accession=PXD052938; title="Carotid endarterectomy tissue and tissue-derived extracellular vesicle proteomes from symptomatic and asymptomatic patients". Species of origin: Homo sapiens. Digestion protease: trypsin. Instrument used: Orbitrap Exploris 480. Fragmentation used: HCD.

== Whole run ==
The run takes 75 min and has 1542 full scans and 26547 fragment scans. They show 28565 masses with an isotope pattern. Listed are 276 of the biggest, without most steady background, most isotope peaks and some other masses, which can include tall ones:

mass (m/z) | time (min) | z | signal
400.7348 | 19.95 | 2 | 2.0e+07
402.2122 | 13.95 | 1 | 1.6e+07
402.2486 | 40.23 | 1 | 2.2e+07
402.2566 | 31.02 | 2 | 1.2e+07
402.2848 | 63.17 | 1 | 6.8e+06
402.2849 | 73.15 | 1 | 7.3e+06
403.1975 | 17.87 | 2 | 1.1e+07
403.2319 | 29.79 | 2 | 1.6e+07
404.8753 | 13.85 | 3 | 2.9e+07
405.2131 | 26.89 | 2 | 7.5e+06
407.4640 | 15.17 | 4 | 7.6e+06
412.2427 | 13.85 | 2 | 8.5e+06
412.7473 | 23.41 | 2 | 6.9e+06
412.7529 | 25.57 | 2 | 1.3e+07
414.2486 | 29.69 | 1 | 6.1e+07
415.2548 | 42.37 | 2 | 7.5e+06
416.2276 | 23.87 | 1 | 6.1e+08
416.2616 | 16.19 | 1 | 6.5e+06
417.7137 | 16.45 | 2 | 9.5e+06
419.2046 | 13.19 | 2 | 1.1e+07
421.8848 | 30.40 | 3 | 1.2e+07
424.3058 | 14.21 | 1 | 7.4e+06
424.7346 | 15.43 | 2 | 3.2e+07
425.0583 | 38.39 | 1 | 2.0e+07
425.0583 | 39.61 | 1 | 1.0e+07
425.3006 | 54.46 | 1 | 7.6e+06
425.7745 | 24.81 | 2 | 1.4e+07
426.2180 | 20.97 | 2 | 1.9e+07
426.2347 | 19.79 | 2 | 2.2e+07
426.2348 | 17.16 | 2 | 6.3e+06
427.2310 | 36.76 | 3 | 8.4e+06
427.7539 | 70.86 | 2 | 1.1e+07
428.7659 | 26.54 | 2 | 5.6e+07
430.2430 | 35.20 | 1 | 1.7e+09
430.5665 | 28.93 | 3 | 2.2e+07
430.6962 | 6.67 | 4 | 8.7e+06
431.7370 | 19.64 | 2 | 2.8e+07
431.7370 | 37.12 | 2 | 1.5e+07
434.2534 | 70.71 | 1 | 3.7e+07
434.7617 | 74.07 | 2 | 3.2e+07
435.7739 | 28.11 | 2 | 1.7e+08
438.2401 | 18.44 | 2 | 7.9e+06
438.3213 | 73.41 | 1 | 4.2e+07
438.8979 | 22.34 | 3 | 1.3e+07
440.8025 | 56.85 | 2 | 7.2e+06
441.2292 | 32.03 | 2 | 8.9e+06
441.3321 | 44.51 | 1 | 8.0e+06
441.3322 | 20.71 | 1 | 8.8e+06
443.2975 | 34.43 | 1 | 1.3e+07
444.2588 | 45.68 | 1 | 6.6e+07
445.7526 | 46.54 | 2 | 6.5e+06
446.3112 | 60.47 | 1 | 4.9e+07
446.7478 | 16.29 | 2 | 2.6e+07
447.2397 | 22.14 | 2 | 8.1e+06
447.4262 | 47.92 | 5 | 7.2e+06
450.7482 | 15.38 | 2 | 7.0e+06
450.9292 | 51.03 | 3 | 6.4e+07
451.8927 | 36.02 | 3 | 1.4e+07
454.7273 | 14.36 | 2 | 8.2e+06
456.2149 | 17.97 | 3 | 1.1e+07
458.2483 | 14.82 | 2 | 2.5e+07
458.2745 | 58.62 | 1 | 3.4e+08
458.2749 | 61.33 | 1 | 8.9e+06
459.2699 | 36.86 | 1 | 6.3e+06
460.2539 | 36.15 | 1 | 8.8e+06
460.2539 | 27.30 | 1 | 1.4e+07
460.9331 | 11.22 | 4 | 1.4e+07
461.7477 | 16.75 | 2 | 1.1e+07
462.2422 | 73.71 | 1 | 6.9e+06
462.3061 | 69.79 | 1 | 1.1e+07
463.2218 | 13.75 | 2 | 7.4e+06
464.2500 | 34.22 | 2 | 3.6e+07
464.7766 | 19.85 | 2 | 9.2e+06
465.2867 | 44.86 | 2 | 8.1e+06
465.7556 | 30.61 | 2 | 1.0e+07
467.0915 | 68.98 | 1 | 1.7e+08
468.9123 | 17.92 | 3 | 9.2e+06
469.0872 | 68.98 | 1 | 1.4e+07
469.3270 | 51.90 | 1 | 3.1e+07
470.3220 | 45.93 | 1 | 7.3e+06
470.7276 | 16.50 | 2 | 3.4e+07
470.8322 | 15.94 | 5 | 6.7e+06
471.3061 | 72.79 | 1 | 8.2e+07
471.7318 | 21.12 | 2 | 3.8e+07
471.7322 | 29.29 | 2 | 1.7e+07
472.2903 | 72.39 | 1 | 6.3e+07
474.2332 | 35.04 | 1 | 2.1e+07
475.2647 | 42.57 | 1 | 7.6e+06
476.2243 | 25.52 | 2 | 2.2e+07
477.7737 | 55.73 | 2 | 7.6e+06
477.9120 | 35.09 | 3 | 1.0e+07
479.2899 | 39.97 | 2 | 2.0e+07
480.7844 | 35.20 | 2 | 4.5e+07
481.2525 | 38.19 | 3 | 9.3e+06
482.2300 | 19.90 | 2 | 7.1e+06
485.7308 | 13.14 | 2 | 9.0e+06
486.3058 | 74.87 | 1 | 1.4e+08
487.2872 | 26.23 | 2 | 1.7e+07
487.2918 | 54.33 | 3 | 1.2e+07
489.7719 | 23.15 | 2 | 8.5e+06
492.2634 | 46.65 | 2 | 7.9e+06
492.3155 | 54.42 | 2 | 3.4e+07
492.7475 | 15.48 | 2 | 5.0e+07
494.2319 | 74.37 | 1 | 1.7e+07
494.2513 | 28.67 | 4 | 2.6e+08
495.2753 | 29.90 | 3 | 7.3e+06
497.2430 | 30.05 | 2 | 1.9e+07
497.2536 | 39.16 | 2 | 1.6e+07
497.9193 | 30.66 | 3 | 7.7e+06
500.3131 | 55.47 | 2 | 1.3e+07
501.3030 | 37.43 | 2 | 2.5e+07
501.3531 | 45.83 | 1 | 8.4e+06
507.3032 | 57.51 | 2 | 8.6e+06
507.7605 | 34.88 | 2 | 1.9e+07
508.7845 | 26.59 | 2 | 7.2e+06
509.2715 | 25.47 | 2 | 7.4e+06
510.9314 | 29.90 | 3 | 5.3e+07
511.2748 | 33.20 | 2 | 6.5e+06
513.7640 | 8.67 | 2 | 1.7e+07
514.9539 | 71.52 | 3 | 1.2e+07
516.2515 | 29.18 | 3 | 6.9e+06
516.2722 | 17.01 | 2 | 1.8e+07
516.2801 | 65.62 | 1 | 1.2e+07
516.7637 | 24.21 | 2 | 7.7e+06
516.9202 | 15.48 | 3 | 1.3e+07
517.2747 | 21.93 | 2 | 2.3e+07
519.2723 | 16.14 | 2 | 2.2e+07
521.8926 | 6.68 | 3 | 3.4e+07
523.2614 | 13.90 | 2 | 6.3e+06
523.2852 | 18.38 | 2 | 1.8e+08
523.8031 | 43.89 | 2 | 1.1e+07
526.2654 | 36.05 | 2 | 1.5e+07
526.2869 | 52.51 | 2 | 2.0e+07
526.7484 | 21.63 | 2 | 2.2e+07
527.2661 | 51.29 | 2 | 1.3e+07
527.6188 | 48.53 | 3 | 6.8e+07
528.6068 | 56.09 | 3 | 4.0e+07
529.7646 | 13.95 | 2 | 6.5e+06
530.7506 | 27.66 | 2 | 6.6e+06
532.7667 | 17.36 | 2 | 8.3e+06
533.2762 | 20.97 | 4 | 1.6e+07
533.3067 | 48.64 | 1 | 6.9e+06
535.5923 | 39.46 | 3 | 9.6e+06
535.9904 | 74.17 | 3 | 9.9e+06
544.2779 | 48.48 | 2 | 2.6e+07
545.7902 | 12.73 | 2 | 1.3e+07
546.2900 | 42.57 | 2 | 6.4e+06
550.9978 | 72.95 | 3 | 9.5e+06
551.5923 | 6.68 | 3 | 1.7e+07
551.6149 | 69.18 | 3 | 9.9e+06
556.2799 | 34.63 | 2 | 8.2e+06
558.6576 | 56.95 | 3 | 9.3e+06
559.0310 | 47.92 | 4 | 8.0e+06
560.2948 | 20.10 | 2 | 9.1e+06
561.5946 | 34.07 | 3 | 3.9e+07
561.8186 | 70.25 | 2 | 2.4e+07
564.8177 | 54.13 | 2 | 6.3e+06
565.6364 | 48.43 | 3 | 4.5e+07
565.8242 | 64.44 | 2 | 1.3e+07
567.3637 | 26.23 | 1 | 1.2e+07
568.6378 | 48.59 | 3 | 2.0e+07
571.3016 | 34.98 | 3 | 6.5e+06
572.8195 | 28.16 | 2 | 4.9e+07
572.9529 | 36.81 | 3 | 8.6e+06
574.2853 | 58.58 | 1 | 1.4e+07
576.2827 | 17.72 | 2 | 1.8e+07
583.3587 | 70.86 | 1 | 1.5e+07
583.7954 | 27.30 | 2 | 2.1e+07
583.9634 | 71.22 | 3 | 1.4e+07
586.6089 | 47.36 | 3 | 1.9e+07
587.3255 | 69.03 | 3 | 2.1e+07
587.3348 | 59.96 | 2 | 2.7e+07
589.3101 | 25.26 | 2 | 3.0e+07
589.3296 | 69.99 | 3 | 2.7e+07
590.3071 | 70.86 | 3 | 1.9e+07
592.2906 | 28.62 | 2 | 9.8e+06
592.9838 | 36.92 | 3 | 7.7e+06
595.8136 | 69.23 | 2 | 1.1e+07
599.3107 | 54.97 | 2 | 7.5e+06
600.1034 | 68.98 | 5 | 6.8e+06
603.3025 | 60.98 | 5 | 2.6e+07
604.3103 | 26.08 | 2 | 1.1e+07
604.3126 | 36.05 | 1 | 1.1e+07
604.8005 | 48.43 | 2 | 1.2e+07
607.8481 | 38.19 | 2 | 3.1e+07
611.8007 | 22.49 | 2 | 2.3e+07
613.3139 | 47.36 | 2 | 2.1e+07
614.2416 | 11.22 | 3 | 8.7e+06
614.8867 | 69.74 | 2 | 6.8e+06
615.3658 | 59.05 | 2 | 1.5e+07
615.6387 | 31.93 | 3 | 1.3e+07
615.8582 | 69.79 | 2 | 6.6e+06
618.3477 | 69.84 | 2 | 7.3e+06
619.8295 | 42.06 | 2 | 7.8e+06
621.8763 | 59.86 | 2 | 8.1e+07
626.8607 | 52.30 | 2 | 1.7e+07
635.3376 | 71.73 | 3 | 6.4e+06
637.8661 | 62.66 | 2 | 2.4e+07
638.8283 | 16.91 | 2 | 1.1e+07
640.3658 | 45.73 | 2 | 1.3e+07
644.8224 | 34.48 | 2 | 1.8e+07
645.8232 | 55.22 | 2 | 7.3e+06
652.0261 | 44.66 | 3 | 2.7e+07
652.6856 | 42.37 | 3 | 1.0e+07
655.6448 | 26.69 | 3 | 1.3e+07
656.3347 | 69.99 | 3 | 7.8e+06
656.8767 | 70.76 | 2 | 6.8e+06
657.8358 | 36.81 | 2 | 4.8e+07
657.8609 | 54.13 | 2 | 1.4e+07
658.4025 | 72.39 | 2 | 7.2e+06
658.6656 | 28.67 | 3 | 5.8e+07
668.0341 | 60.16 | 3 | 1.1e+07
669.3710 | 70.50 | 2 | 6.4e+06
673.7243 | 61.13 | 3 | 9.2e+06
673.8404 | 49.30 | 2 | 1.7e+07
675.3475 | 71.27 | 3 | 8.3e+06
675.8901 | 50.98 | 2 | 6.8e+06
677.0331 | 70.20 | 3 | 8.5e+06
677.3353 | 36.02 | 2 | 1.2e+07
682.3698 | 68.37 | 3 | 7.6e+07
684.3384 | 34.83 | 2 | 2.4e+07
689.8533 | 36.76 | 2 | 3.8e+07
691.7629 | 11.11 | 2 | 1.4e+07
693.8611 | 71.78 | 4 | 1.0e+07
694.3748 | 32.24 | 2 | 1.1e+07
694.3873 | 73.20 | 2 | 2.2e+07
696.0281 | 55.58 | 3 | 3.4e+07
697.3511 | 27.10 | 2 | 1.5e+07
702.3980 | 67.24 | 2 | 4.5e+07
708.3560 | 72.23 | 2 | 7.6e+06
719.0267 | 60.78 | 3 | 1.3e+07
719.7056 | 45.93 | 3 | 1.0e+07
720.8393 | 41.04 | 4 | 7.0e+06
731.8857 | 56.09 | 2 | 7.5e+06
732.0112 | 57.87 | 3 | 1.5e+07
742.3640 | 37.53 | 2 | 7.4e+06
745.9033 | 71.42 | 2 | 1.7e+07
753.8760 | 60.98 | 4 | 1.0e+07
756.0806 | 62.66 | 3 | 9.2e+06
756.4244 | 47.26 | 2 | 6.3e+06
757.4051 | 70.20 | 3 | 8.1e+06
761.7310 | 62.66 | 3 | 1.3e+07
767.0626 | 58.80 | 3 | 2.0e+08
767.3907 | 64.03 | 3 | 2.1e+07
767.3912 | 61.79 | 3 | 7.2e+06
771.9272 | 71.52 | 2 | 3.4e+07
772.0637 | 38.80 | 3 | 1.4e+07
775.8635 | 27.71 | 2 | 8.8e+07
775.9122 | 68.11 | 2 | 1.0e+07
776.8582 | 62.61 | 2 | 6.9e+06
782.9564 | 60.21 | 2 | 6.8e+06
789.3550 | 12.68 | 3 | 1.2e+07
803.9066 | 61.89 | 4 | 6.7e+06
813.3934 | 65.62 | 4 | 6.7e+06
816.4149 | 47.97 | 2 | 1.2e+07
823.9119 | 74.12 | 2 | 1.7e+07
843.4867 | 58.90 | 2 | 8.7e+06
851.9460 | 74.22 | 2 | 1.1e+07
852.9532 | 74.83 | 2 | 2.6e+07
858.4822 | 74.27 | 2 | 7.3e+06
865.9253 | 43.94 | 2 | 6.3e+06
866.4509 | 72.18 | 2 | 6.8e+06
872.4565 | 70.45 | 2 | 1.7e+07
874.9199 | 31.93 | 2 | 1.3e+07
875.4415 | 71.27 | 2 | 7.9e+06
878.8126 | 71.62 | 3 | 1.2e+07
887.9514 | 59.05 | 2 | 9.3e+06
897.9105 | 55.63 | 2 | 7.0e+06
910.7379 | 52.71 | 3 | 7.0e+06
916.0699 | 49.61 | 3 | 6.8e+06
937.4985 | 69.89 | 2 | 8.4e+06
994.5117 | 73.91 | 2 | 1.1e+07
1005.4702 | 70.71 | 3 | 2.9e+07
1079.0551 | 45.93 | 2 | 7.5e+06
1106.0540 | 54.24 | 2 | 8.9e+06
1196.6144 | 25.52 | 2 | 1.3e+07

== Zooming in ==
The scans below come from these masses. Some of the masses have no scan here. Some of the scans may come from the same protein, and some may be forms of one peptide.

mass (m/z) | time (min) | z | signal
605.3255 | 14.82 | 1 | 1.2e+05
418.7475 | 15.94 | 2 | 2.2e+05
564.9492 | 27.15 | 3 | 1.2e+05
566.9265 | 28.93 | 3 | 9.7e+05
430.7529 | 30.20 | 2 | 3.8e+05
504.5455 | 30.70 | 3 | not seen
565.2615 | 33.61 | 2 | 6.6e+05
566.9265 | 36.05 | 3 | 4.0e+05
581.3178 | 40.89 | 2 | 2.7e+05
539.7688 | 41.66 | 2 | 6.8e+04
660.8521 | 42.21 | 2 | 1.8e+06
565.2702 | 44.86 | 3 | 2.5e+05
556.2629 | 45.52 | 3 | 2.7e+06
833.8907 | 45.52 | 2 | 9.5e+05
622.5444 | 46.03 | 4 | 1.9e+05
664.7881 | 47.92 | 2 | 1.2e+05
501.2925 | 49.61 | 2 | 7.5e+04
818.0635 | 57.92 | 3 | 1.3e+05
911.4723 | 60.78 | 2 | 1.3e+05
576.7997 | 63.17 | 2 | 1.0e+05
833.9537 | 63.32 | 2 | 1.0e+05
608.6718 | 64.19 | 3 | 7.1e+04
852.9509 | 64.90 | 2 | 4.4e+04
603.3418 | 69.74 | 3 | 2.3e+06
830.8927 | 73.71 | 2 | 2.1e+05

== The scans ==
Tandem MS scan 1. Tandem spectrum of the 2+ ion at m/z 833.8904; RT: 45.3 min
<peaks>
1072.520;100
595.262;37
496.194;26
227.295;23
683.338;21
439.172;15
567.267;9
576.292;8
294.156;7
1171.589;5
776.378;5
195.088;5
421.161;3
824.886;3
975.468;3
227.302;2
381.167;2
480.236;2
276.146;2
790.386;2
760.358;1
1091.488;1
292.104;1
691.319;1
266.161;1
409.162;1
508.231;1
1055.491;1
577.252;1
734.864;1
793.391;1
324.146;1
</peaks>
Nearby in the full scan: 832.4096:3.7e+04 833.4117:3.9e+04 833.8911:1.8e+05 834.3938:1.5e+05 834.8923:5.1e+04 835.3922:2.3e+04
Assignments:
- 195.09: internal-HG
- 294.16: internal-HGV
- 324.15: internal-WH
- 381.17: internal-WHG
- 421.16: b_3-H2O
- 439.17: b_3
- 480.24: internal-WHGV
- 496.19: b_4
- 567.27: a_5
- 576.29: y_6
- 577.25: b_5-H2O
- 595.26: b_5
- 683.34: y_14^2
- 691.32: y_7
- 776.38: y_15^2
- 790.39: y_8
- 824.89: parent-H2O^2
- 975.47: y_10
- 1055.49: y_11-NH3
- 1072.52: y_11
- 1091.49: b_10
- 1171.59: y_12
Top candidate: DWHGVPGQVDAAMAGR
Posterior probability: 0.99
Also possible: none close

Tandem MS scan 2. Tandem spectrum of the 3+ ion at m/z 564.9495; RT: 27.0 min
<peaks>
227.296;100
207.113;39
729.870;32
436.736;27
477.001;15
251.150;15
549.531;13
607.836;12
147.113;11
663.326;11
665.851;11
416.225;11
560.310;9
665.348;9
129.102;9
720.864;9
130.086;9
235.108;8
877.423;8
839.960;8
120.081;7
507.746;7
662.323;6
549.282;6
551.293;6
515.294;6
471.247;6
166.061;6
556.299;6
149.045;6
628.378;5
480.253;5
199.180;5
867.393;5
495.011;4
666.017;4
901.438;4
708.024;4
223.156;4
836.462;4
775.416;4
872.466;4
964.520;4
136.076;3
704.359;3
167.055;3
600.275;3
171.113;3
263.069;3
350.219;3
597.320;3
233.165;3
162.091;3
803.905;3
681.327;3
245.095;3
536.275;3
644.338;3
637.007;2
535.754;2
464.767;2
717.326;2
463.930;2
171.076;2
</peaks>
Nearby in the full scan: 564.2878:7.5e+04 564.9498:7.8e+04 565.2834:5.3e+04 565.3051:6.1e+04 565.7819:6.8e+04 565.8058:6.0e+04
Assignments:
- 120.08: immonium F
- 129.10: y_1-H2O
- 130.09: y_1-NH3
- 136.08: immonium Y
- 147.11: y_1
- 207.11: a_2
- 235.11: b_2
- 551.29: y_8^2
- 607.84: y_9^2
- 665.35: y_10^2
- 665.85: y_10^2+i
- 717.33: b_11^2
- 720.86: y_11-H2O^2
- 729.87: y_11^2
- 836.46: y_6
- 964.52: y_7
Top candidate: SFEDIHQYREQIK
Posterior probability: 0.99
Also possible: none close

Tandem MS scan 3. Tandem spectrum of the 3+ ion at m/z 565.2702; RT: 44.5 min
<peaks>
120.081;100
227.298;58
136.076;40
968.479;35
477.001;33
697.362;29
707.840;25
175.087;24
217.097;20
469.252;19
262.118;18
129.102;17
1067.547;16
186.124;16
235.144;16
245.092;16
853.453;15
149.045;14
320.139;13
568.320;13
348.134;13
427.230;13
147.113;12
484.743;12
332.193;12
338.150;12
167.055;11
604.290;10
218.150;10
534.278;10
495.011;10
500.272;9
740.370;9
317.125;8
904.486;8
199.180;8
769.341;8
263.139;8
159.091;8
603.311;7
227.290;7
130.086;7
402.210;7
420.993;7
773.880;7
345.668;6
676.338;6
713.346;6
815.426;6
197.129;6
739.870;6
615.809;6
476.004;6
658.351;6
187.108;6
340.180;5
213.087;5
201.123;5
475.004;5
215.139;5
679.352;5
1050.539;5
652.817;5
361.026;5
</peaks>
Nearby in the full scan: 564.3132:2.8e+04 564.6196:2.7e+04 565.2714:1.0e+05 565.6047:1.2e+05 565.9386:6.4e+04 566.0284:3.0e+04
Assignments:
- 120.08: immonium F
- 129.10: y_1-H2O
- 130.09: y_1-NH3
- 136.08: immonium Y
- 147.11: y_1
- 159.09: immonium W
- 201.12: y_2-NH3
- 218.15: y_2
- 235.14: internal-YV-CO
- 245.09: b_2-NH3
- 262.12: b_2
- 263.14: internal-YV
- 317.13: internal-NW[+15.9949]
- 332.19: y_3
- 340.18: y_6-H2O^2
- 427.23: y_8^2
- 469.25: y_4
- 484.74: y_9^2
- 534.28: y_10^2
- 568.32: y_5
- 615.81: y_11^2
- 679.35: y_6-H2O
- 697.36: y_6
- 707.84: y_12-H2O^2
- 853.45: y_8
- 968.48: y_9
- 1067.55: y_10
Top candidate: FNW[+15.9949]YVDGVEVHNAK
Posterior probability: 0.90
Also possible: none close

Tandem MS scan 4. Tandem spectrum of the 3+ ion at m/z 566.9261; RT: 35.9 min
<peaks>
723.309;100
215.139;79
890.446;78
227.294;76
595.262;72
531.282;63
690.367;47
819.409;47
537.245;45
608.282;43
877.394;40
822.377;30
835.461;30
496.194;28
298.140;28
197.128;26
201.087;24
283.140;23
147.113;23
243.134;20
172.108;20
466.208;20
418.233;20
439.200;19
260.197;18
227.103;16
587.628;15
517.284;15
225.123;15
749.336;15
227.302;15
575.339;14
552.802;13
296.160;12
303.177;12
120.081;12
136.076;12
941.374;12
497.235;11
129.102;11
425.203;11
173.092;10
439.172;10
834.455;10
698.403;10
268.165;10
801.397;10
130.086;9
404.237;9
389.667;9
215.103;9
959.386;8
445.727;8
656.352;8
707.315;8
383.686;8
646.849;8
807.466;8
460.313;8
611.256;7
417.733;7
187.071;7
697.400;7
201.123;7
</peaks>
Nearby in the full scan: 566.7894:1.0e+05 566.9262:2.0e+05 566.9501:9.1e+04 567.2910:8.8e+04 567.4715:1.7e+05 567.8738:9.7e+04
Against scan 1, this peptide measures about 31.99 Da heavier. Recurring here: that scan's b_3, b_4 and b_5. Shifted by that mass: that scan's y_6 to 608.28, y_7 to 723.31, y_8 to 822.38.
Assignments:
- 283.14: internal-PGQ
- 303.18: y_3
- 439.17: b_3
- 439.20: b_8^2
- 466.21: y_4
- 496.19: b_4
- 497.24: internal-PGQVD
- 537.25: y_5
- 595.26: b_5
- 608.28: y_6
- 723.31: y_7
- 749.34: b_7
- 822.38: y_8
- 877.39: b_8
Top candidate: DWHGVPGQVDAAM[+31.9898]AGR
Posterior probability: 0.90
Also possible: none close

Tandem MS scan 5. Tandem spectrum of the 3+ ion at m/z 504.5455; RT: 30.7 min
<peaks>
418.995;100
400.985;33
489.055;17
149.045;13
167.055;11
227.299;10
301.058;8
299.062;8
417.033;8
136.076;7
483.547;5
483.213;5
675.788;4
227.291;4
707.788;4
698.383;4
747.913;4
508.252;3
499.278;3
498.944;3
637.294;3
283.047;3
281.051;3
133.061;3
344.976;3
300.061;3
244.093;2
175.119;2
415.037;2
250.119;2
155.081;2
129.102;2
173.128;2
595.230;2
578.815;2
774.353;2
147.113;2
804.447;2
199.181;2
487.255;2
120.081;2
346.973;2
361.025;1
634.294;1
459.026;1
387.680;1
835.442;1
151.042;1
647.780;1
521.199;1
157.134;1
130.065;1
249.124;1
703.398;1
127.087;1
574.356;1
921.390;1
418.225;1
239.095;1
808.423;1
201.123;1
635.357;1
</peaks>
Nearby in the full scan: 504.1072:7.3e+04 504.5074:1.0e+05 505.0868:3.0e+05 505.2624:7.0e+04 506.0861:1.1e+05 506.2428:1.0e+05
Assignments:
- 120.08: immonium F
- 127.09: a_2
- 136.08: immonium Y
- 155.08: b_2
- 175.12: y_1
- 387.68: y_6^2
- 483.21: parent-CH4SO^3
- 483.55: parent-CH4SO^3+i
- 508.25: y_4
- 637.29: y_5
- 675.79: y_12-CH4SO^2
- 707.79: y_12^2
- 774.35: y_6
- 921.39: y_7
Top candidate: PGGDTYM[+15.9949]HEGFER
Posterior probability: 0.90
Also possible: none close

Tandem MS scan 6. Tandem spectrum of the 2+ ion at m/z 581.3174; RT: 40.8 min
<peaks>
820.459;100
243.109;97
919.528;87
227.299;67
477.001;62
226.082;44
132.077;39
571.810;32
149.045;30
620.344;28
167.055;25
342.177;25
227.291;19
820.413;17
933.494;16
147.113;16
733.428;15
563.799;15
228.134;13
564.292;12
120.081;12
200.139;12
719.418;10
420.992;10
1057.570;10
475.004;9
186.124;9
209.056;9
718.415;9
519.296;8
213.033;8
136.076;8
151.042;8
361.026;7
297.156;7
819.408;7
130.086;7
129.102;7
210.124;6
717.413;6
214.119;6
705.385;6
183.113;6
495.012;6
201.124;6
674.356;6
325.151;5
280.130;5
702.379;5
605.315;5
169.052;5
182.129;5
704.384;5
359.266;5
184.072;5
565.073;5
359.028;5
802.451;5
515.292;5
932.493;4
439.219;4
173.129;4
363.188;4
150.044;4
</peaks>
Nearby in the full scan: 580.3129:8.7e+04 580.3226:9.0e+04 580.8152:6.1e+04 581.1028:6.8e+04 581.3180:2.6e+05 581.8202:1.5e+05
Assignments:
- 129.10: y_1-H2O
- 130.09: y_1-NH3
- 147.11: y_1
- 173.13: internal-SL-CO
- 183.11: internal-SL-H2O
- 200.14: internal-QV-CO
- 201.12: internal-SL
- 226.08: b_2-NH3
- 228.13: internal-QV
- 243.11: b_2
- 325.15: b_3-NH3
- 342.18: b_3
- 359.27: y_3
- 515.29: y_9-H2O^2
- 519.30: y_4
- 620.34: y_5
- 733.43: y_6
- 802.45: y_7-H2O
- 820.46: y_7
- 919.53: y_8
Top candidate: NQVSLTC[+57.0215]LVK
Posterior probability: 0.99
Also possible: none close

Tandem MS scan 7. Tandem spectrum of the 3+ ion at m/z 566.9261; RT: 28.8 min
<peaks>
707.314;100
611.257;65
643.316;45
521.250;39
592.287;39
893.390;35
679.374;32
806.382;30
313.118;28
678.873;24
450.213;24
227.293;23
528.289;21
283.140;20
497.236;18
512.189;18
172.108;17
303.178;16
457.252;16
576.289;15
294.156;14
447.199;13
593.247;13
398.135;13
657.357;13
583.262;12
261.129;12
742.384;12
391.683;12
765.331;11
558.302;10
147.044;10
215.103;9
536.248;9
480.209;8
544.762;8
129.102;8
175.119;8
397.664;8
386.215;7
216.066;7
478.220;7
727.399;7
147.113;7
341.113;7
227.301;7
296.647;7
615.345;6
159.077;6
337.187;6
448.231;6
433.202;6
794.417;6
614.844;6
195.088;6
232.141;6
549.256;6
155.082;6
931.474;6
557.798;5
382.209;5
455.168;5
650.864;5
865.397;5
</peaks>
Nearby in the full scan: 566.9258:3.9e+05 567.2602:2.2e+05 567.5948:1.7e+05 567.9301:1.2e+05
Assignments:
- 155.08: internal-PG
- 175.12: y_1
- 195.09: internal-HG
- 215.10: internal-VD
- 232.14: y_2
- 261.13: y_5^2
- 283.14: internal-PGQ
- 294.16: internal-HGV
- 296.65: y_6^2
- 303.18: y_3
- 382.21: internal-VPGQ
- 386.22: y_4-CH4SO
- 447.20: b_8^2
- 450.21: y_4
- 455.17: b_3
- 457.25: y_5-CH4SO
- 497.24: internal-PGQVD
- 512.19: b_4
- 521.25: y_5
- 528.29: y_6-CH4SO
- 536.25: y_11-NH3^2
- 544.76: y_11^2
- 583.26: a_5
- 592.29: y_6
- 593.25: b_5-H2O
- 611.26: b_5
- 643.32: y_7-CH4SO
- 707.31: y_7
- 742.38: y_8-CH4SO
- 765.33: b_7
- 806.38: y_8
- 865.40: a_8
- 893.39: b_8
Top candidate: DW[+15.9949]HGVPGQVDAAM[+15.9949]AGR
Posterior probability: 0.65
Also possible: DWH[+15.9949]GVPGQVDAAM[+15.9949]AGR (confidence 0.05)
The peaks do not settle the modification site.

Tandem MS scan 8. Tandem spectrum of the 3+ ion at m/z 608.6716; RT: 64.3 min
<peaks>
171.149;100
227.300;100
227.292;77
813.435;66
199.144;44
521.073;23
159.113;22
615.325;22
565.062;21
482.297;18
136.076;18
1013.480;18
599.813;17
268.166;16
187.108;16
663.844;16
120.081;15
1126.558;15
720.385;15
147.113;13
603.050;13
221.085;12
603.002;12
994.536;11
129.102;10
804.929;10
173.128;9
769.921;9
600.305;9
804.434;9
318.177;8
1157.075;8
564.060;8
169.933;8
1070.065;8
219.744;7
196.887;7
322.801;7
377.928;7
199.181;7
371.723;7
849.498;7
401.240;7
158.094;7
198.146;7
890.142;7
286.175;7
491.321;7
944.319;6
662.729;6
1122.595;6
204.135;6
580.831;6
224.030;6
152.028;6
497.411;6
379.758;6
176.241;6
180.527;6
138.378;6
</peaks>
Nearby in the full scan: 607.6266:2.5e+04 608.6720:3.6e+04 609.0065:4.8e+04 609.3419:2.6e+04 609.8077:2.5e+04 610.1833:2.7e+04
Assignments:
- 129.10: y_1-H2O
- 147.11: y_1
- 171.15: a_2
- 187.11: y_2-NH3
- 199.14: b_2
- 204.14: y_2
- 268.17: b_3-H2O
- 286.18: b_3
- 318.18: y_3
- 401.24: internal-SVLT
- 603.00: parent-NH3^3
- 663.84: y_11^2
- 720.39: y_12^2
- 769.92: y_13^2
- 804.43: y_14-H2O^2
- 804.93: y_14-NH3^2
- 813.44: y_14^2
- 1013.48: y_8
- 1126.56: y_9
Top candidate: VVSVLTVLHQDW[+15.9949]LNGK
Posterior probability: 0.65
Also possible: VVSVLTVLH[+15.9949]QDWLNGK (confidence 0.05)
The peaks do not settle the modification site.

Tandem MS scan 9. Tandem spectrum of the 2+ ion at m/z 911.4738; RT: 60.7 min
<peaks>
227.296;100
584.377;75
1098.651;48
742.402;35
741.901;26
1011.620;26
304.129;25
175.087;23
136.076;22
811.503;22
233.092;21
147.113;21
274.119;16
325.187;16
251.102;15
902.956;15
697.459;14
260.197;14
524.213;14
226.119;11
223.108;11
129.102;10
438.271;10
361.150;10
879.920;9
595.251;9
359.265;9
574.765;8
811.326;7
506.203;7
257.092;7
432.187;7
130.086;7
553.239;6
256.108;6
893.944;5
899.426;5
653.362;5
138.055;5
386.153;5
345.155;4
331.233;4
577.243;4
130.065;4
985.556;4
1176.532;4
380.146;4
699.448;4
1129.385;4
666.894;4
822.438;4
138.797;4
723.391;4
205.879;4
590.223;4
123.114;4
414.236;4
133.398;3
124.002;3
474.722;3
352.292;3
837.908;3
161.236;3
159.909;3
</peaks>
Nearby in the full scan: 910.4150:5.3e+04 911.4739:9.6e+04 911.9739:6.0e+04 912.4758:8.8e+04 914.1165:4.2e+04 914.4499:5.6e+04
Assignments:
- 129.10: y_1-H2O
- 130.09: y_1-NH3
- 136.08: immonium Y
- 147.11: y_1
- 223.11: a_2
- 226.12: internal-PQ
- 233.09: b_2-H2O
- 251.10: b_2
- 260.20: y_2
- 274.12: internal-AW[+15.9949]
- 304.13: b_3-H2O
- 325.19: internal-NLP
- 345.16: internal-AW[+15.9949]A
- 359.27: y_3
- 361.15: internal-SAW[+15.9949]
- 432.19: internal-SAW[+15.9949]A
- 438.27: internal-LPQV
- 506.20: b_4-H2O
- 524.21: b_4
- 577.24: b_5-H2O
- 584.38: y_5
- 595.25: b_5
- 697.46: y_6
- 741.90: y_13-H2O^2
- 742.40: y_13-H2O^2+i
- 811.33: b_7
- 811.50: y_7
- 902.96: parent-NH3^2
- 1011.62: y_9
- 1098.65: y_10
Top candidate: YSAW[+15.9949]AESVTNLPQVIK
Posterior probability: 0.75
Also possible: none close

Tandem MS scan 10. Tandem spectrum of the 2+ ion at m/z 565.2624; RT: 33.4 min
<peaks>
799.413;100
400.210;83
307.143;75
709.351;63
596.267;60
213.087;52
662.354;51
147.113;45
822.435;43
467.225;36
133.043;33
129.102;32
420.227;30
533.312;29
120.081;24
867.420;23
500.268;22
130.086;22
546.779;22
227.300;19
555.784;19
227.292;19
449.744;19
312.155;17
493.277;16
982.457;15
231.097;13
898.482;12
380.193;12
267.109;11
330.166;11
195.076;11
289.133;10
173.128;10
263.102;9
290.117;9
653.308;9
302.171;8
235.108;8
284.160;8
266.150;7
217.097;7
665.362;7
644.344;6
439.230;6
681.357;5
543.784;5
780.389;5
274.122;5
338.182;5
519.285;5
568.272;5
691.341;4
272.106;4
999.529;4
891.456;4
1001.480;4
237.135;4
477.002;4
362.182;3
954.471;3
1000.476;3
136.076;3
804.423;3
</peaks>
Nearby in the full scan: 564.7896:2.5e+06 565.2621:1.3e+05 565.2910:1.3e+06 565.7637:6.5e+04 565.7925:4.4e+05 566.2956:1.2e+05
Assignments:
- 120.08: immonium F
- 136.08: immonium Y
- 235.11: a_2
- 263.10: b_2
- 338.18: y_2
- 420.23: y_3-NH3
- 665.36: y_5
- 780.39: y_6
- 867.42: y_7
Top candidate: FDSDVEVYR
Posterior probability: 0.90
Also possible: none close

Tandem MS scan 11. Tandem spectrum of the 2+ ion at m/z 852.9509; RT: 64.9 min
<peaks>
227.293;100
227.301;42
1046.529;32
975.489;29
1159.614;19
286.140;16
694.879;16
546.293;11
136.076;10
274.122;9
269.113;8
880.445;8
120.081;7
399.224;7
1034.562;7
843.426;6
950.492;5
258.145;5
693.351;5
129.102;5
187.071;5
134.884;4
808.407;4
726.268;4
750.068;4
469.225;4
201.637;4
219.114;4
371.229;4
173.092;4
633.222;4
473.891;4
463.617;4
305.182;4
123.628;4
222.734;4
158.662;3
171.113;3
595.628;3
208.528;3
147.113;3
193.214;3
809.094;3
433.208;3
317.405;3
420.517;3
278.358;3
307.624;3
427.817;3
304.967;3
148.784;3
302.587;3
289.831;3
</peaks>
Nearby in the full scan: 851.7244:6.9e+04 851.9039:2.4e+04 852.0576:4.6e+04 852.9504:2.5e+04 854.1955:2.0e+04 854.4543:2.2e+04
Assignments:
- 120.08: immonium F
- 136.08: immonium Y
- 187.07: b_2
- 258.15: a_3
- 269.11: y_2
- 286.14: b_3
- 371.23: a_4
- 399.22: b_4
- 546.29: b_5
- 975.49: y_9
- 1046.53: y_10
- 1159.61: y_11
Top candidate: ADVLFIAPREPGAVSY
Posterior probability: 0.90
Also possible: none close

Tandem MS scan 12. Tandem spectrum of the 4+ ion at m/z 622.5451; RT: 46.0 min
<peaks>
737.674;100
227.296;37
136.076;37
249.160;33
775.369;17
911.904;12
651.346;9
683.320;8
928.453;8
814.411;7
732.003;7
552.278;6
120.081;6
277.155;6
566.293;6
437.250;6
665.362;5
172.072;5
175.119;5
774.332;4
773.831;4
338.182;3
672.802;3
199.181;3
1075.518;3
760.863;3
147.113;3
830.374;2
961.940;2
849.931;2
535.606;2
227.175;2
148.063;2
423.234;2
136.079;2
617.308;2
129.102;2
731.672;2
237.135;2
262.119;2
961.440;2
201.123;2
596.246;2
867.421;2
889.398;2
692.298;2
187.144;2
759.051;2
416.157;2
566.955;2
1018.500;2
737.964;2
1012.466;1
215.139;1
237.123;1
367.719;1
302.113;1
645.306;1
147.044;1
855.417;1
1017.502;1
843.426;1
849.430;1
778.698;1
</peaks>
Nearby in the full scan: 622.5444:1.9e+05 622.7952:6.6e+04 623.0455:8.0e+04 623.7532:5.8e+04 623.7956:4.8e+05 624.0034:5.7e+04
Against scan 10, the neutral mass is about 1357.64 Da heavier. Recurring here: that scan's y_2, y_5 and y_7.
Assignments:
- 120.08: immonium F
- 136.08: immonium Y
- 175.12: y_1
- 249.16: a_2
- 277.16: b_2
- 338.18: y_2
- 437.25: y_3
- 566.29: y_4
- 645.31: y_15^3
- 665.36: y_5
- 683.32: y_16^3
- 737.67: y_17^3
- 775.37: y_18^3
- 867.42: y_7
- 889.40: y_14^2
- 911.90: b_14^2
- 961.44: b_15^2
- 961.94: b_15^2+i
Top candidate: YIYNREEYARFDSDVEVYR
Posterior probability: 0.99
Also possible: none close

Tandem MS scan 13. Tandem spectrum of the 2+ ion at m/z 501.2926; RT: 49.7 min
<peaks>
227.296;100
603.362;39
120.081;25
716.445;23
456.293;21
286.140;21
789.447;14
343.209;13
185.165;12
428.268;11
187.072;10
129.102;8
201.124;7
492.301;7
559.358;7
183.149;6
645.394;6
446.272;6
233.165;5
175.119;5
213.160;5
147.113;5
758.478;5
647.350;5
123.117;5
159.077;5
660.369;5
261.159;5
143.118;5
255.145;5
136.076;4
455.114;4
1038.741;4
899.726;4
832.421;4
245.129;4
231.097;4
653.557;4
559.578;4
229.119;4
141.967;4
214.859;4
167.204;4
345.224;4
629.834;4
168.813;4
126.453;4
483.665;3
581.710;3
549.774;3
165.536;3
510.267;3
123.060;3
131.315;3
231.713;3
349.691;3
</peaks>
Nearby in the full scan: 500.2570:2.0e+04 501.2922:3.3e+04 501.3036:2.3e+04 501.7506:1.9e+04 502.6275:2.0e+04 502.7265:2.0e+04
Compared with scan 11, this peptide measures about 703.32 Da lighter. The peaks in common include that scan's b_2 and b_3. Moved by the same mass: scan 11's y_10 to 343.21 (y_3 here), y_11 to 456.29 (y_4 here).
Assignments:
- 120.08: immonium F
- 159.08: a_2
- 175.12: y_1
- 187.07: b_2
- 255.15: y_2-NH3
- 286.14: b_3
- 343.21: y_3
- 456.29: y_4
- 603.36: y_5
- 716.45: y_6
Top candidate: ADVLFIAPR
Posterior probability: 0.99
Also possible: none close

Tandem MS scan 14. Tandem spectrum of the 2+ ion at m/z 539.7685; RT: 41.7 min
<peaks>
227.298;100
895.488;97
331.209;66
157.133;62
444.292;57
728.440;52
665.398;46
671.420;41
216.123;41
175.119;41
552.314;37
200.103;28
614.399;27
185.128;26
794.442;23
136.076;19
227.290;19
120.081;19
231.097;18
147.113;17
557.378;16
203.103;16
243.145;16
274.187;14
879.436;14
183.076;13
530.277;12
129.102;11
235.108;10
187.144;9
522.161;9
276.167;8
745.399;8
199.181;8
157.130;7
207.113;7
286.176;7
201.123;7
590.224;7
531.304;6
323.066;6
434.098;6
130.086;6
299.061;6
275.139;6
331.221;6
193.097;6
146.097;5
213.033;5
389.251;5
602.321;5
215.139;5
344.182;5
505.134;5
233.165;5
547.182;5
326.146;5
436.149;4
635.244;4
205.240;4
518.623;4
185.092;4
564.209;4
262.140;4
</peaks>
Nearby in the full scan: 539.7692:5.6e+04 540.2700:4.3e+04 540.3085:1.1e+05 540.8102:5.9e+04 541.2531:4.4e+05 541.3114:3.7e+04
Assignments:
- 175.12: y_1
- 183.08: b_2-NH3
- 200.10: b_2
- 274.19: y_2
- 323.07: internal-C[+47.9847]GGG
- 331.21: y_3
- 444.29: y_4
- 505.13: b_6-NH3
- 522.16: b_6
- 557.38: y_5
- 614.40: y_6
- 635.24: b_7
- 671.42: y_7
- 728.44: y_8
- 879.44: y_9
Top candidate: AQC[+47.9847]GGGLLGVR
Posterior probability: 0.90
Also possible: none close

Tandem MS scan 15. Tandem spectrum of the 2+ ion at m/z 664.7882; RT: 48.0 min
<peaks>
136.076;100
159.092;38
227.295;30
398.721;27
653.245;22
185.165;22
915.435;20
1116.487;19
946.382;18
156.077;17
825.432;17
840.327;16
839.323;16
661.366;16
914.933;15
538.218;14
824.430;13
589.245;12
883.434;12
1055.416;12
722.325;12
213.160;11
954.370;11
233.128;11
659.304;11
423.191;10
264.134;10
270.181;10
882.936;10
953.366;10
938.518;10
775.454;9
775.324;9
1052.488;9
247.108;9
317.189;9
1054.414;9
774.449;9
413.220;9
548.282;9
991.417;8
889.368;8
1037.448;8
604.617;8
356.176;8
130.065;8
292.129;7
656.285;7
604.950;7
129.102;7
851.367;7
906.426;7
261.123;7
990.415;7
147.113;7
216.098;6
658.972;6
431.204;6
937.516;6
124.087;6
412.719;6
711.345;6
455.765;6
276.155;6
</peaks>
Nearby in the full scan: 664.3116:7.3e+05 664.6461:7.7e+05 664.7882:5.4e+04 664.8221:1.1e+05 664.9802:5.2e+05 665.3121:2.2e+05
Assignments:
- 136.08: immonium Y
- 156.08: y_1
- 159.09: immonium W
- 264.13: a_2
- 292.13: b_2
- 431.20: y_3
- 589.25: b_4-H2O
- 722.33: y_5
- 851.37: y_6
- 1037.45: y_7
Top candidate: QYWEYQFQH
Posterior probability: 0.75
Also possible: none close

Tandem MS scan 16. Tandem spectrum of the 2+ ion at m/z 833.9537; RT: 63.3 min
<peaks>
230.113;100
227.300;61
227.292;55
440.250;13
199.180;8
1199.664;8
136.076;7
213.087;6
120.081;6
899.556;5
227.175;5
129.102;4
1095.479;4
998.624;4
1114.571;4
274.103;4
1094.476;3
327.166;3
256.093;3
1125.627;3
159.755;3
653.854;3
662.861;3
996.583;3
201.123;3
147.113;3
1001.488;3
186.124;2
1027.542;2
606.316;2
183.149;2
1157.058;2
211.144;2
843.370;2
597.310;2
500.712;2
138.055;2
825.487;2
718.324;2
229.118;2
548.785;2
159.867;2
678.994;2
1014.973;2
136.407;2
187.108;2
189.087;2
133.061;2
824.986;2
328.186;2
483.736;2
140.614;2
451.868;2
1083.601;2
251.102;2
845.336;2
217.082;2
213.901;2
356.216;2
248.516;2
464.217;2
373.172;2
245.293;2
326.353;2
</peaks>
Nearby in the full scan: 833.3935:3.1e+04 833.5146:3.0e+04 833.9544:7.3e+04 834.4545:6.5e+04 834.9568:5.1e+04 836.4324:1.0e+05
Assignments:
- 133.06: y_1
- 199.18: a_2
- 213.09: y_2-NH3
- 227.18: b_2
- 230.11: y_2
- 356.22: b_3
- 440.25: y_4
- 548.79: b_10-H2O^2
- 653.85: b_12-H2O^2
- 662.86: b_12^2
- 996.58: y_9
- 1027.54: b_9
- 1114.57: b_10
- 1125.63: y_10
Top candidate: LLEGEESRISLPLPN
Posterior probability: 0.99
Also possible: none close

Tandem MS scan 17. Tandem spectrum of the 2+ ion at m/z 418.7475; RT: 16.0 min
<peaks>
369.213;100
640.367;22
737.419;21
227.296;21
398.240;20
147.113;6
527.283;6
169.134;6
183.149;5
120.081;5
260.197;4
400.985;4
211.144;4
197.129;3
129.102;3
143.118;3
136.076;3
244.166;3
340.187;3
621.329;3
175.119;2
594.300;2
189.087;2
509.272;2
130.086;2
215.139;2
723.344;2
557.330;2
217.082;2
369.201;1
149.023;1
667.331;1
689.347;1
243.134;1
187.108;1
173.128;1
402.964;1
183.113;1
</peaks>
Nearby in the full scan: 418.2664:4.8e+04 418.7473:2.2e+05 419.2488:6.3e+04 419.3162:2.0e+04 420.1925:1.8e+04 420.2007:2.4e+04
Assignments:
- 129.10: y_1-H2O
- 130.09: y_1-NH3
- 147.11: y_1
- 169.13: a_2
- 183.15: internal-PL-CO
- 197.13: b_2
- 211.14: internal-PL
- 215.14: internal-LE-CO
- 243.13: internal-LE
- 244.17: y_2
- 340.19: internal-PLE
- 369.21: y_7^2
- 398.24: y_4
- 509.27: y_5-H2O
- 527.28: y_5
- 640.37: y_6
- 737.42: y_7
Top candidate: VPLEPGPK
Posterior probability: 0.99
Also possible: none close

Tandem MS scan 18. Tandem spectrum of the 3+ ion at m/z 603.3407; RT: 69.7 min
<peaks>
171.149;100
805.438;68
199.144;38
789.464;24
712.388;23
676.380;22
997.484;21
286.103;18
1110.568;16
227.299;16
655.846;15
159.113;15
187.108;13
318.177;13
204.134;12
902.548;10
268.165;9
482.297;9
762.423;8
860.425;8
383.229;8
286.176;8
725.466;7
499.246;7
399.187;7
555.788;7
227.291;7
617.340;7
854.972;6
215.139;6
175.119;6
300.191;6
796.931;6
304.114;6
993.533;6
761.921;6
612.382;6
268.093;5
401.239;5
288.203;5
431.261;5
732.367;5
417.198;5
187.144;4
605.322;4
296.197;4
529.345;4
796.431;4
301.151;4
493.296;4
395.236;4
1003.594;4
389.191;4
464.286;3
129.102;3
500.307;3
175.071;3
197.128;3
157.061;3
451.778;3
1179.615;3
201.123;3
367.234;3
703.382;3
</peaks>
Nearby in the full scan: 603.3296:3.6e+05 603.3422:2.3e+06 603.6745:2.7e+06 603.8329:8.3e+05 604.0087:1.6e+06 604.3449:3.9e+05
Assignments:
- 129.10: y_1-H2O
- 171.15: a_2
- 187.11: y_2-NH3
- 187.14: internal-LT-CO
- 197.13: internal-LT-H2O
- 199.14: b_2
- 201.12: internal-TV
- 204.13: y_2
- 215.14: internal-LT
- 268.17: b_3-H2O
- 286.18: b_3
- 300.19: internal-SVL
- 301.15: y_3-NH3
- 318.18: y_3
- 367.23: b_4-H2O
- 401.24: internal-SVLT
- 431.26: y_4
- 499.25: y_8^2
- 555.79: y_9^2
- 605.32: y_10^2
- 617.34: y_5
- 655.85: y_11^2
- 703.38: y_12-H2O^2
- 712.39: y_12^2
- 732.37: y_6
- 761.92: y_13^2
- 762.42: y_13^2+i
- 796.43: y_14-H2O^2
- 796.93: y_14-NH3^2
- 805.44: y_14^2
- 854.97: y_15^2
- 860.43: y_7
- 997.48: y_8
- 1110.57: y_9
Top candidate: VVSVLTVLHQDWLNGK
Posterior probability: 0.99
Also possible: none close

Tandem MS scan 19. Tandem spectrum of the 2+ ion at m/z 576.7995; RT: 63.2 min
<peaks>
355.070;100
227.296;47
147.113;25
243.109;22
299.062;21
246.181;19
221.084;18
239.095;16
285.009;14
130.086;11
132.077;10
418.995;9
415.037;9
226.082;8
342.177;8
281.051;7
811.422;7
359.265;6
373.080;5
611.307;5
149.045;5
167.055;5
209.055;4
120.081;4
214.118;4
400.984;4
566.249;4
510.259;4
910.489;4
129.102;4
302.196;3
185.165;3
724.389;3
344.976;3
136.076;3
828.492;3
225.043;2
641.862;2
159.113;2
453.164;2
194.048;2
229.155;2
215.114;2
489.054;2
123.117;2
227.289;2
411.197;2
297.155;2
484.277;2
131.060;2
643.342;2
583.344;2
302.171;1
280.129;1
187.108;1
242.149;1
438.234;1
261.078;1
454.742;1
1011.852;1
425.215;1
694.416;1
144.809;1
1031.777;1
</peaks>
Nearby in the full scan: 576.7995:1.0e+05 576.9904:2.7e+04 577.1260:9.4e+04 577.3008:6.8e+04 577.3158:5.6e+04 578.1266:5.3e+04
Against scan 6, this peptide measures about 9.04 Da lighter. Shared peaks include that scan's b_2, b_3, y_1 and y_3. Moved by the same mass: that scan's y_4 to 510.26, y_5 to 611.31, y_6 to 724.39, y_7 to 811.42, y_8 to 910.49.
Assignments:
- 129.10: y_1-H2O
- 130.09: y_1-NH3
- 147.11: y_1
- 215.11: a_2
- 226.08: b_2-NH3
- 229.16: y_2-NH3
- 243.11: b_2
- 246.18: y_2
- 297.16: y_5-H2O^2
- 302.17: internal-SLT
- 342.18: b_3
- 359.27: y_3
- 411.20: b_4-H2O
- 453.16: internal-SLTC[+47.9847]
- 510.26: y_4
- 611.31: y_5
- 643.34: b_6
- 724.39: y_6
- 811.42: y_7
- 910.49: y_8
Top candidate: NQVSLTC[+47.9847]LVK
Posterior probability: 0.90
Also possible: none close

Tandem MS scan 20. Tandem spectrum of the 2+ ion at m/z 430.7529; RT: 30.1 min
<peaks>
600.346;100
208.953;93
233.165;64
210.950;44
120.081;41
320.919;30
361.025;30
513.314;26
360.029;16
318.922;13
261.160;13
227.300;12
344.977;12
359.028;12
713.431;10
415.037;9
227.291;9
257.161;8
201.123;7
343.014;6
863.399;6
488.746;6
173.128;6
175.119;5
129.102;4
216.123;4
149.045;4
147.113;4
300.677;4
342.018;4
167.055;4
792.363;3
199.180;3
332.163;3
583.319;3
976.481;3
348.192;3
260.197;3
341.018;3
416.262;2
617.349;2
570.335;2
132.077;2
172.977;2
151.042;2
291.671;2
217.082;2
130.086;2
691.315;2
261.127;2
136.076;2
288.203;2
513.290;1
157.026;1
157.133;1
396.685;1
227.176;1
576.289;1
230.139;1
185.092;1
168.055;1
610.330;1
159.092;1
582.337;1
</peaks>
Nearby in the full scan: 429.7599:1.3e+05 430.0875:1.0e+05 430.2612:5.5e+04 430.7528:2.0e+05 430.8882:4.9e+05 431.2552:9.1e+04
Assignments:
- 120.08: immonium F
- 175.12: y_1
- 185.09: internal-SP
- 233.17: a_2
- 257.16: y_4^2
- 261.16: b_2
- 288.20: y_2
- 291.67: y_5-H2O^2
- 300.68: y_5^2
- 348.19: b_3
- 416.26: y_3
- 513.31: y_4
- 582.34: y_5-H2O
- 583.32: y_5-NH3
- 600.35: y_5
- 713.43: y_6
Top candidate: FISPQLR
Posterior probability: 0.99
Also possible: none close
Likely interfering peptide: LSIIATDHTYR (3+, m/z 430.57): b_2 201.12, y_4 576.29, y_5 691.32, y_6 792.36, y_7 863.40, y_8 976.48

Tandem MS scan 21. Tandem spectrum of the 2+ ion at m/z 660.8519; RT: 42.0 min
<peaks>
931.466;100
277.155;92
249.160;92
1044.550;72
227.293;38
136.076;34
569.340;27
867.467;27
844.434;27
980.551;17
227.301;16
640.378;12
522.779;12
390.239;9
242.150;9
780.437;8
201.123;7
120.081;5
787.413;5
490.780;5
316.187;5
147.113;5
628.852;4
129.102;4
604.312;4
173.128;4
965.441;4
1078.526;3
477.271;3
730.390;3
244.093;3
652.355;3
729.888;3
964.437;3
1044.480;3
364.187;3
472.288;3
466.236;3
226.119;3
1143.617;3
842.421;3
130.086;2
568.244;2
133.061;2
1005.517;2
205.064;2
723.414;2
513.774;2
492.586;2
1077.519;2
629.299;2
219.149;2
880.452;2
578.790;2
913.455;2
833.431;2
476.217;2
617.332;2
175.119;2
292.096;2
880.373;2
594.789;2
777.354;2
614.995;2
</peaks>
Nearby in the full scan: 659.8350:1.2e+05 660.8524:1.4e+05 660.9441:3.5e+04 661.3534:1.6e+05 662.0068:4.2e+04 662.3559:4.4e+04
Assignments:
- 136.08: immonium Y
- 201.12: y_2-H2O
- 205.06: internal-GM[+15.9949]
- 249.16: a_2
- 277.16: b_2
- 292.10: internal-SGM[+15.9949]
- 316.19: y_3
- 364.19: internal-YIS
- 390.24: b_3
- 466.24: y_9^2
- 472.29: y_4
- 477.27: b_4
- 490.78: y_10-CH4SO^2
- 513.77: y_10-H2O^2
- 522.78: y_10^2
- 569.34: y_5
- 604.31: y_11^2
- 617.33: b_6-CH4SO
- 628.85: parent-CH4SO^2
- 640.38: y_6
- 723.41: y_7-CH4SO
- 780.44: y_8-CH4SO
- 787.41: y_7
- 844.43: y_8
- 867.47: y_9-CH4SO
- 913.46: y_9-H2O
- 931.47: y_9
- 980.55: y_10-CH4SO
- 1005.52: b_9
- 1044.55: y_10
- 1143.62: y_11-CH4SO
Top candidate: IYISGM[+15.9949]APRPSL
Posterior probability: 0.99
Also possible: none close

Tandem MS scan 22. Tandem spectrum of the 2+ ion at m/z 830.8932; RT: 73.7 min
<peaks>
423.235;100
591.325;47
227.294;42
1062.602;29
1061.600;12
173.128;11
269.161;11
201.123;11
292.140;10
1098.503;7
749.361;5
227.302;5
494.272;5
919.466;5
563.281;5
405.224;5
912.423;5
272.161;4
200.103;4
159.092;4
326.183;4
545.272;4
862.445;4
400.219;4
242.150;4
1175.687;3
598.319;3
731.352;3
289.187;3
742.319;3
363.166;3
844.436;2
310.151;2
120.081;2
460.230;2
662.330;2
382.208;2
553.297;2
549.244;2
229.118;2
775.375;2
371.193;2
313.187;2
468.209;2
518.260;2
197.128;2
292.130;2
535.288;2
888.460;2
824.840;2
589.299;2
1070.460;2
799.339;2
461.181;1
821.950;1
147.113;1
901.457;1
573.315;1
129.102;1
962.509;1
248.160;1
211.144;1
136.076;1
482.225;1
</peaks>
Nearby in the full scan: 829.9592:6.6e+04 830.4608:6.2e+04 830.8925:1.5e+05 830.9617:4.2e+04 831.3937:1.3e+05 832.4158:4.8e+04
Assignments:
- 136.08: immonium Y
- 159.09: immonium W
- 173.13: a_2
- 200.10: internal-AQ
- 201.12: b_2
- 269.16: y_2
- 272.16: b_3
- 292.13: internal-QY
- 292.14: internal-PGH
- 313.19: internal-IAQ
- 326.18: y_3
- 363.17: internal-AQY
- 382.21: b_4-H2O
- 400.22: b_4
- 405.22: y_4-H2O
- 423.24: y_4
- 460.23: internal-PAPGH
- 494.27: y_5
- 535.29: a_5
- 545.27: b_5-H2O
- 549.24: internal-AQYW
- 563.28: b_5
- 591.33: y_6
- 731.35: b_6-H2O
- 742.32: y_7
- 749.36: b_6
- 799.34: y_8
- 844.44: b_7-H2O
- 862.45: b_7
- 901.46: b_8-H2O
- 912.42: y_9
- 919.47: b_8
- 1070.46: b_9
- 1098.50: y_10
Top candidate: SIAQYWLGC[+47.9847]PAPGHL
Posterior probability: 0.90
Also possible: none close

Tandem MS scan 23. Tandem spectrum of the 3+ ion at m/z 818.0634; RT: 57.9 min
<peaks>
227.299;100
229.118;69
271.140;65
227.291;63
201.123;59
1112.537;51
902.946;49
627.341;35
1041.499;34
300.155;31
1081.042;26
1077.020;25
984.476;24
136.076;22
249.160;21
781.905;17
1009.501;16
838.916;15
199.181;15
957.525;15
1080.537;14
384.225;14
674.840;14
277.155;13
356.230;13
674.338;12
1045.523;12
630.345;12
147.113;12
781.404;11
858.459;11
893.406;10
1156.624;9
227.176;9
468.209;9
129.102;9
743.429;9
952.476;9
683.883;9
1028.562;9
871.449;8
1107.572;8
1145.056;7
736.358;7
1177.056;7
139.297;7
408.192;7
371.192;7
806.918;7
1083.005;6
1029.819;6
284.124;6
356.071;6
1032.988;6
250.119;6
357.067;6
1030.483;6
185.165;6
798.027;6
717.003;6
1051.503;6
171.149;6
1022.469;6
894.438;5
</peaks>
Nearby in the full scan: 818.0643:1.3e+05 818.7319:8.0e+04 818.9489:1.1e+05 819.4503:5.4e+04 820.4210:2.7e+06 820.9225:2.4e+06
Assignments:
- 129.10: y_1-H2O
- 136.08: immonium Y
- 147.11: y_1
- 201.12: a_2
- 229.12: b_2
- 300.16: b_3
- 371.19: b_4
- 408.19: y_3
- 468.21: b_5-NH3
- 674.34: y_11^2
- 674.84: y_11^2+i
- 781.40: y_13^2
- 781.91: y_13^2+i
- 806.92: y_14-CH4SO^2
- 838.92: y_14^2
- 893.41: y_7
- 894.44: y_15-NH3^2
- 902.95: y_15^2
- 952.48: y_16-CH4SO^2
- 984.48: y_16^2
- 1009.50: y_17-CH4SO^2
- 1032.99: y_17-NH3^2
- 1041.50: y_17^2
- 1077.02: y_18^2
- 1080.54: y_19-CH4SO^2
- 1081.04: y_19-CH4SO^2+i
- 1112.54: y_19^2
- 1145.06: y_20-CH4SO^2
- 1177.06: y_20^2
Top candidate: VEAANYQDTIGRLQDEIQNM[+15.9949]K
Posterior probability: 0.99
Also possible: none close

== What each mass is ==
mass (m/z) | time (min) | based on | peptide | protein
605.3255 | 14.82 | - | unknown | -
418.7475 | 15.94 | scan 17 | VPLEPGPK | VASN
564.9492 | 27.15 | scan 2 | SFEDIHQYREQIK | HRAS
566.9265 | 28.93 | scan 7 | DW[+15.9949]HGVPGQVDAAM[+15.9949]AGR (uncertain) | VTN, if the peptide is right
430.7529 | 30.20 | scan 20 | FISPQLR | ANTXR1
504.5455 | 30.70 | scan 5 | PGGDTYM[+15.9949]HEGFER | ANTXR1
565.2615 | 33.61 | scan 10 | FDSDVEVYR | HLA-DQB1
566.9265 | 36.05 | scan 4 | DWHGVPGQVDAAM[+31.9898]AGR | VTN
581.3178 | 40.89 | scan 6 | NQVSLTC[+57.0215]LVK | Immunoglobulin gamma-1 heavy chain (P0DOX5) (or a close relative)
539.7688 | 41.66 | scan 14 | AQC[+47.9847]GGGLLGVR | VCAN
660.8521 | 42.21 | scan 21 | IYISGM[+15.9949]APRPSL | VTN
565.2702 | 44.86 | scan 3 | FNW[+15.9949]YVDGVEVHNAK | Immunoglobulin gamma-1 heavy chain (P0DOX5) (or a close relative)
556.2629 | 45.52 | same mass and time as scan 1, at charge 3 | DWHGVPGQVDAAMAGR | VTN
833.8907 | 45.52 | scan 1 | DWHGVPGQVDAAMAGR | VTN
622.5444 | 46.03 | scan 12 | YIYNREEYARFDSDVEVYR | HLA-DQB1
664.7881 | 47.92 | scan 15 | QYWEYQFQH (uncertain) | VTN, if the peptide is right
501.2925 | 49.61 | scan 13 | ADVLFIAPR | NCSTN
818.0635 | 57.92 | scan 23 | VEAANYQDTIGRLQDEIQNM[+15.9949]K | VIM
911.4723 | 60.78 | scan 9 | YSAW[+15.9949]AESVTNLPQVIK (uncertain) | C7, if the peptide is right
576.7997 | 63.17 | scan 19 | NQVSLTC[+47.9847]LVK | Immunoglobulin gamma-1 heavy chain (P0DOX5) (or a close relative)
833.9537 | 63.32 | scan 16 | LLEGEESRISLPLPN | VIM
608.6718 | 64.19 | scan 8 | VVSVLTVLHQDW[+15.9949]LNGK (uncertain) | Immunoglobulin gamma-1 heavy chain (P0DOX5) (or a close relative), if the peptide is right
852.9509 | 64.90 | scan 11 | ADVLFIAPREPGAVSY | NCSTN
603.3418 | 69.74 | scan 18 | VVSVLTVLHQDWLNGK | Immunoglobulin gamma-1 heavy chain (P0DOX5) (or a close relative)
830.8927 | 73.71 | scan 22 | SIAQYWLGC[+47.9847]PAPGHL | VTN

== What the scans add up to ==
- Scans 1, 4, 21 and 22: 3 peptides of Vitronectin (VTN, P04004). These scans cover residues 338-365 and 464-478 of its 478 residues. Scans 7 and 15 may belong here too.
- Scans 3, 6, 18 and 19: 3 peptides of Immunoglobulin gamma-1 heavy chain (P0DOX5). These scans cover residues 277-290, 304-319 and 363-372 of its 449 residues. Each could also come from a close relative. Scan 8 may belong here too.
- Scans 5 and 20: 2 peptides of Anthrax toxin receptor 1 (ANTXR1, Q9H6X2). These scans cover residues 73-79 and 114-126 of its 564 residues.
- Scans 10 and 12: 2 peptides of HLA class II histocompatibility antigen, DQ beta 1 chain (HLA-DQB1, P01920). These scans cover residues 62-80 of its 261 residues.
- Scans 11 and 13: 2 peptides of Nicastrin (NCSTN, Q92542). These scans cover residues 694-709 of its 709 residues.
- Scans 16 and 23: 2 peptides of Vimentin (VIM, P08670). These scans cover residues 353-373 and 403-417 of its 466 residues.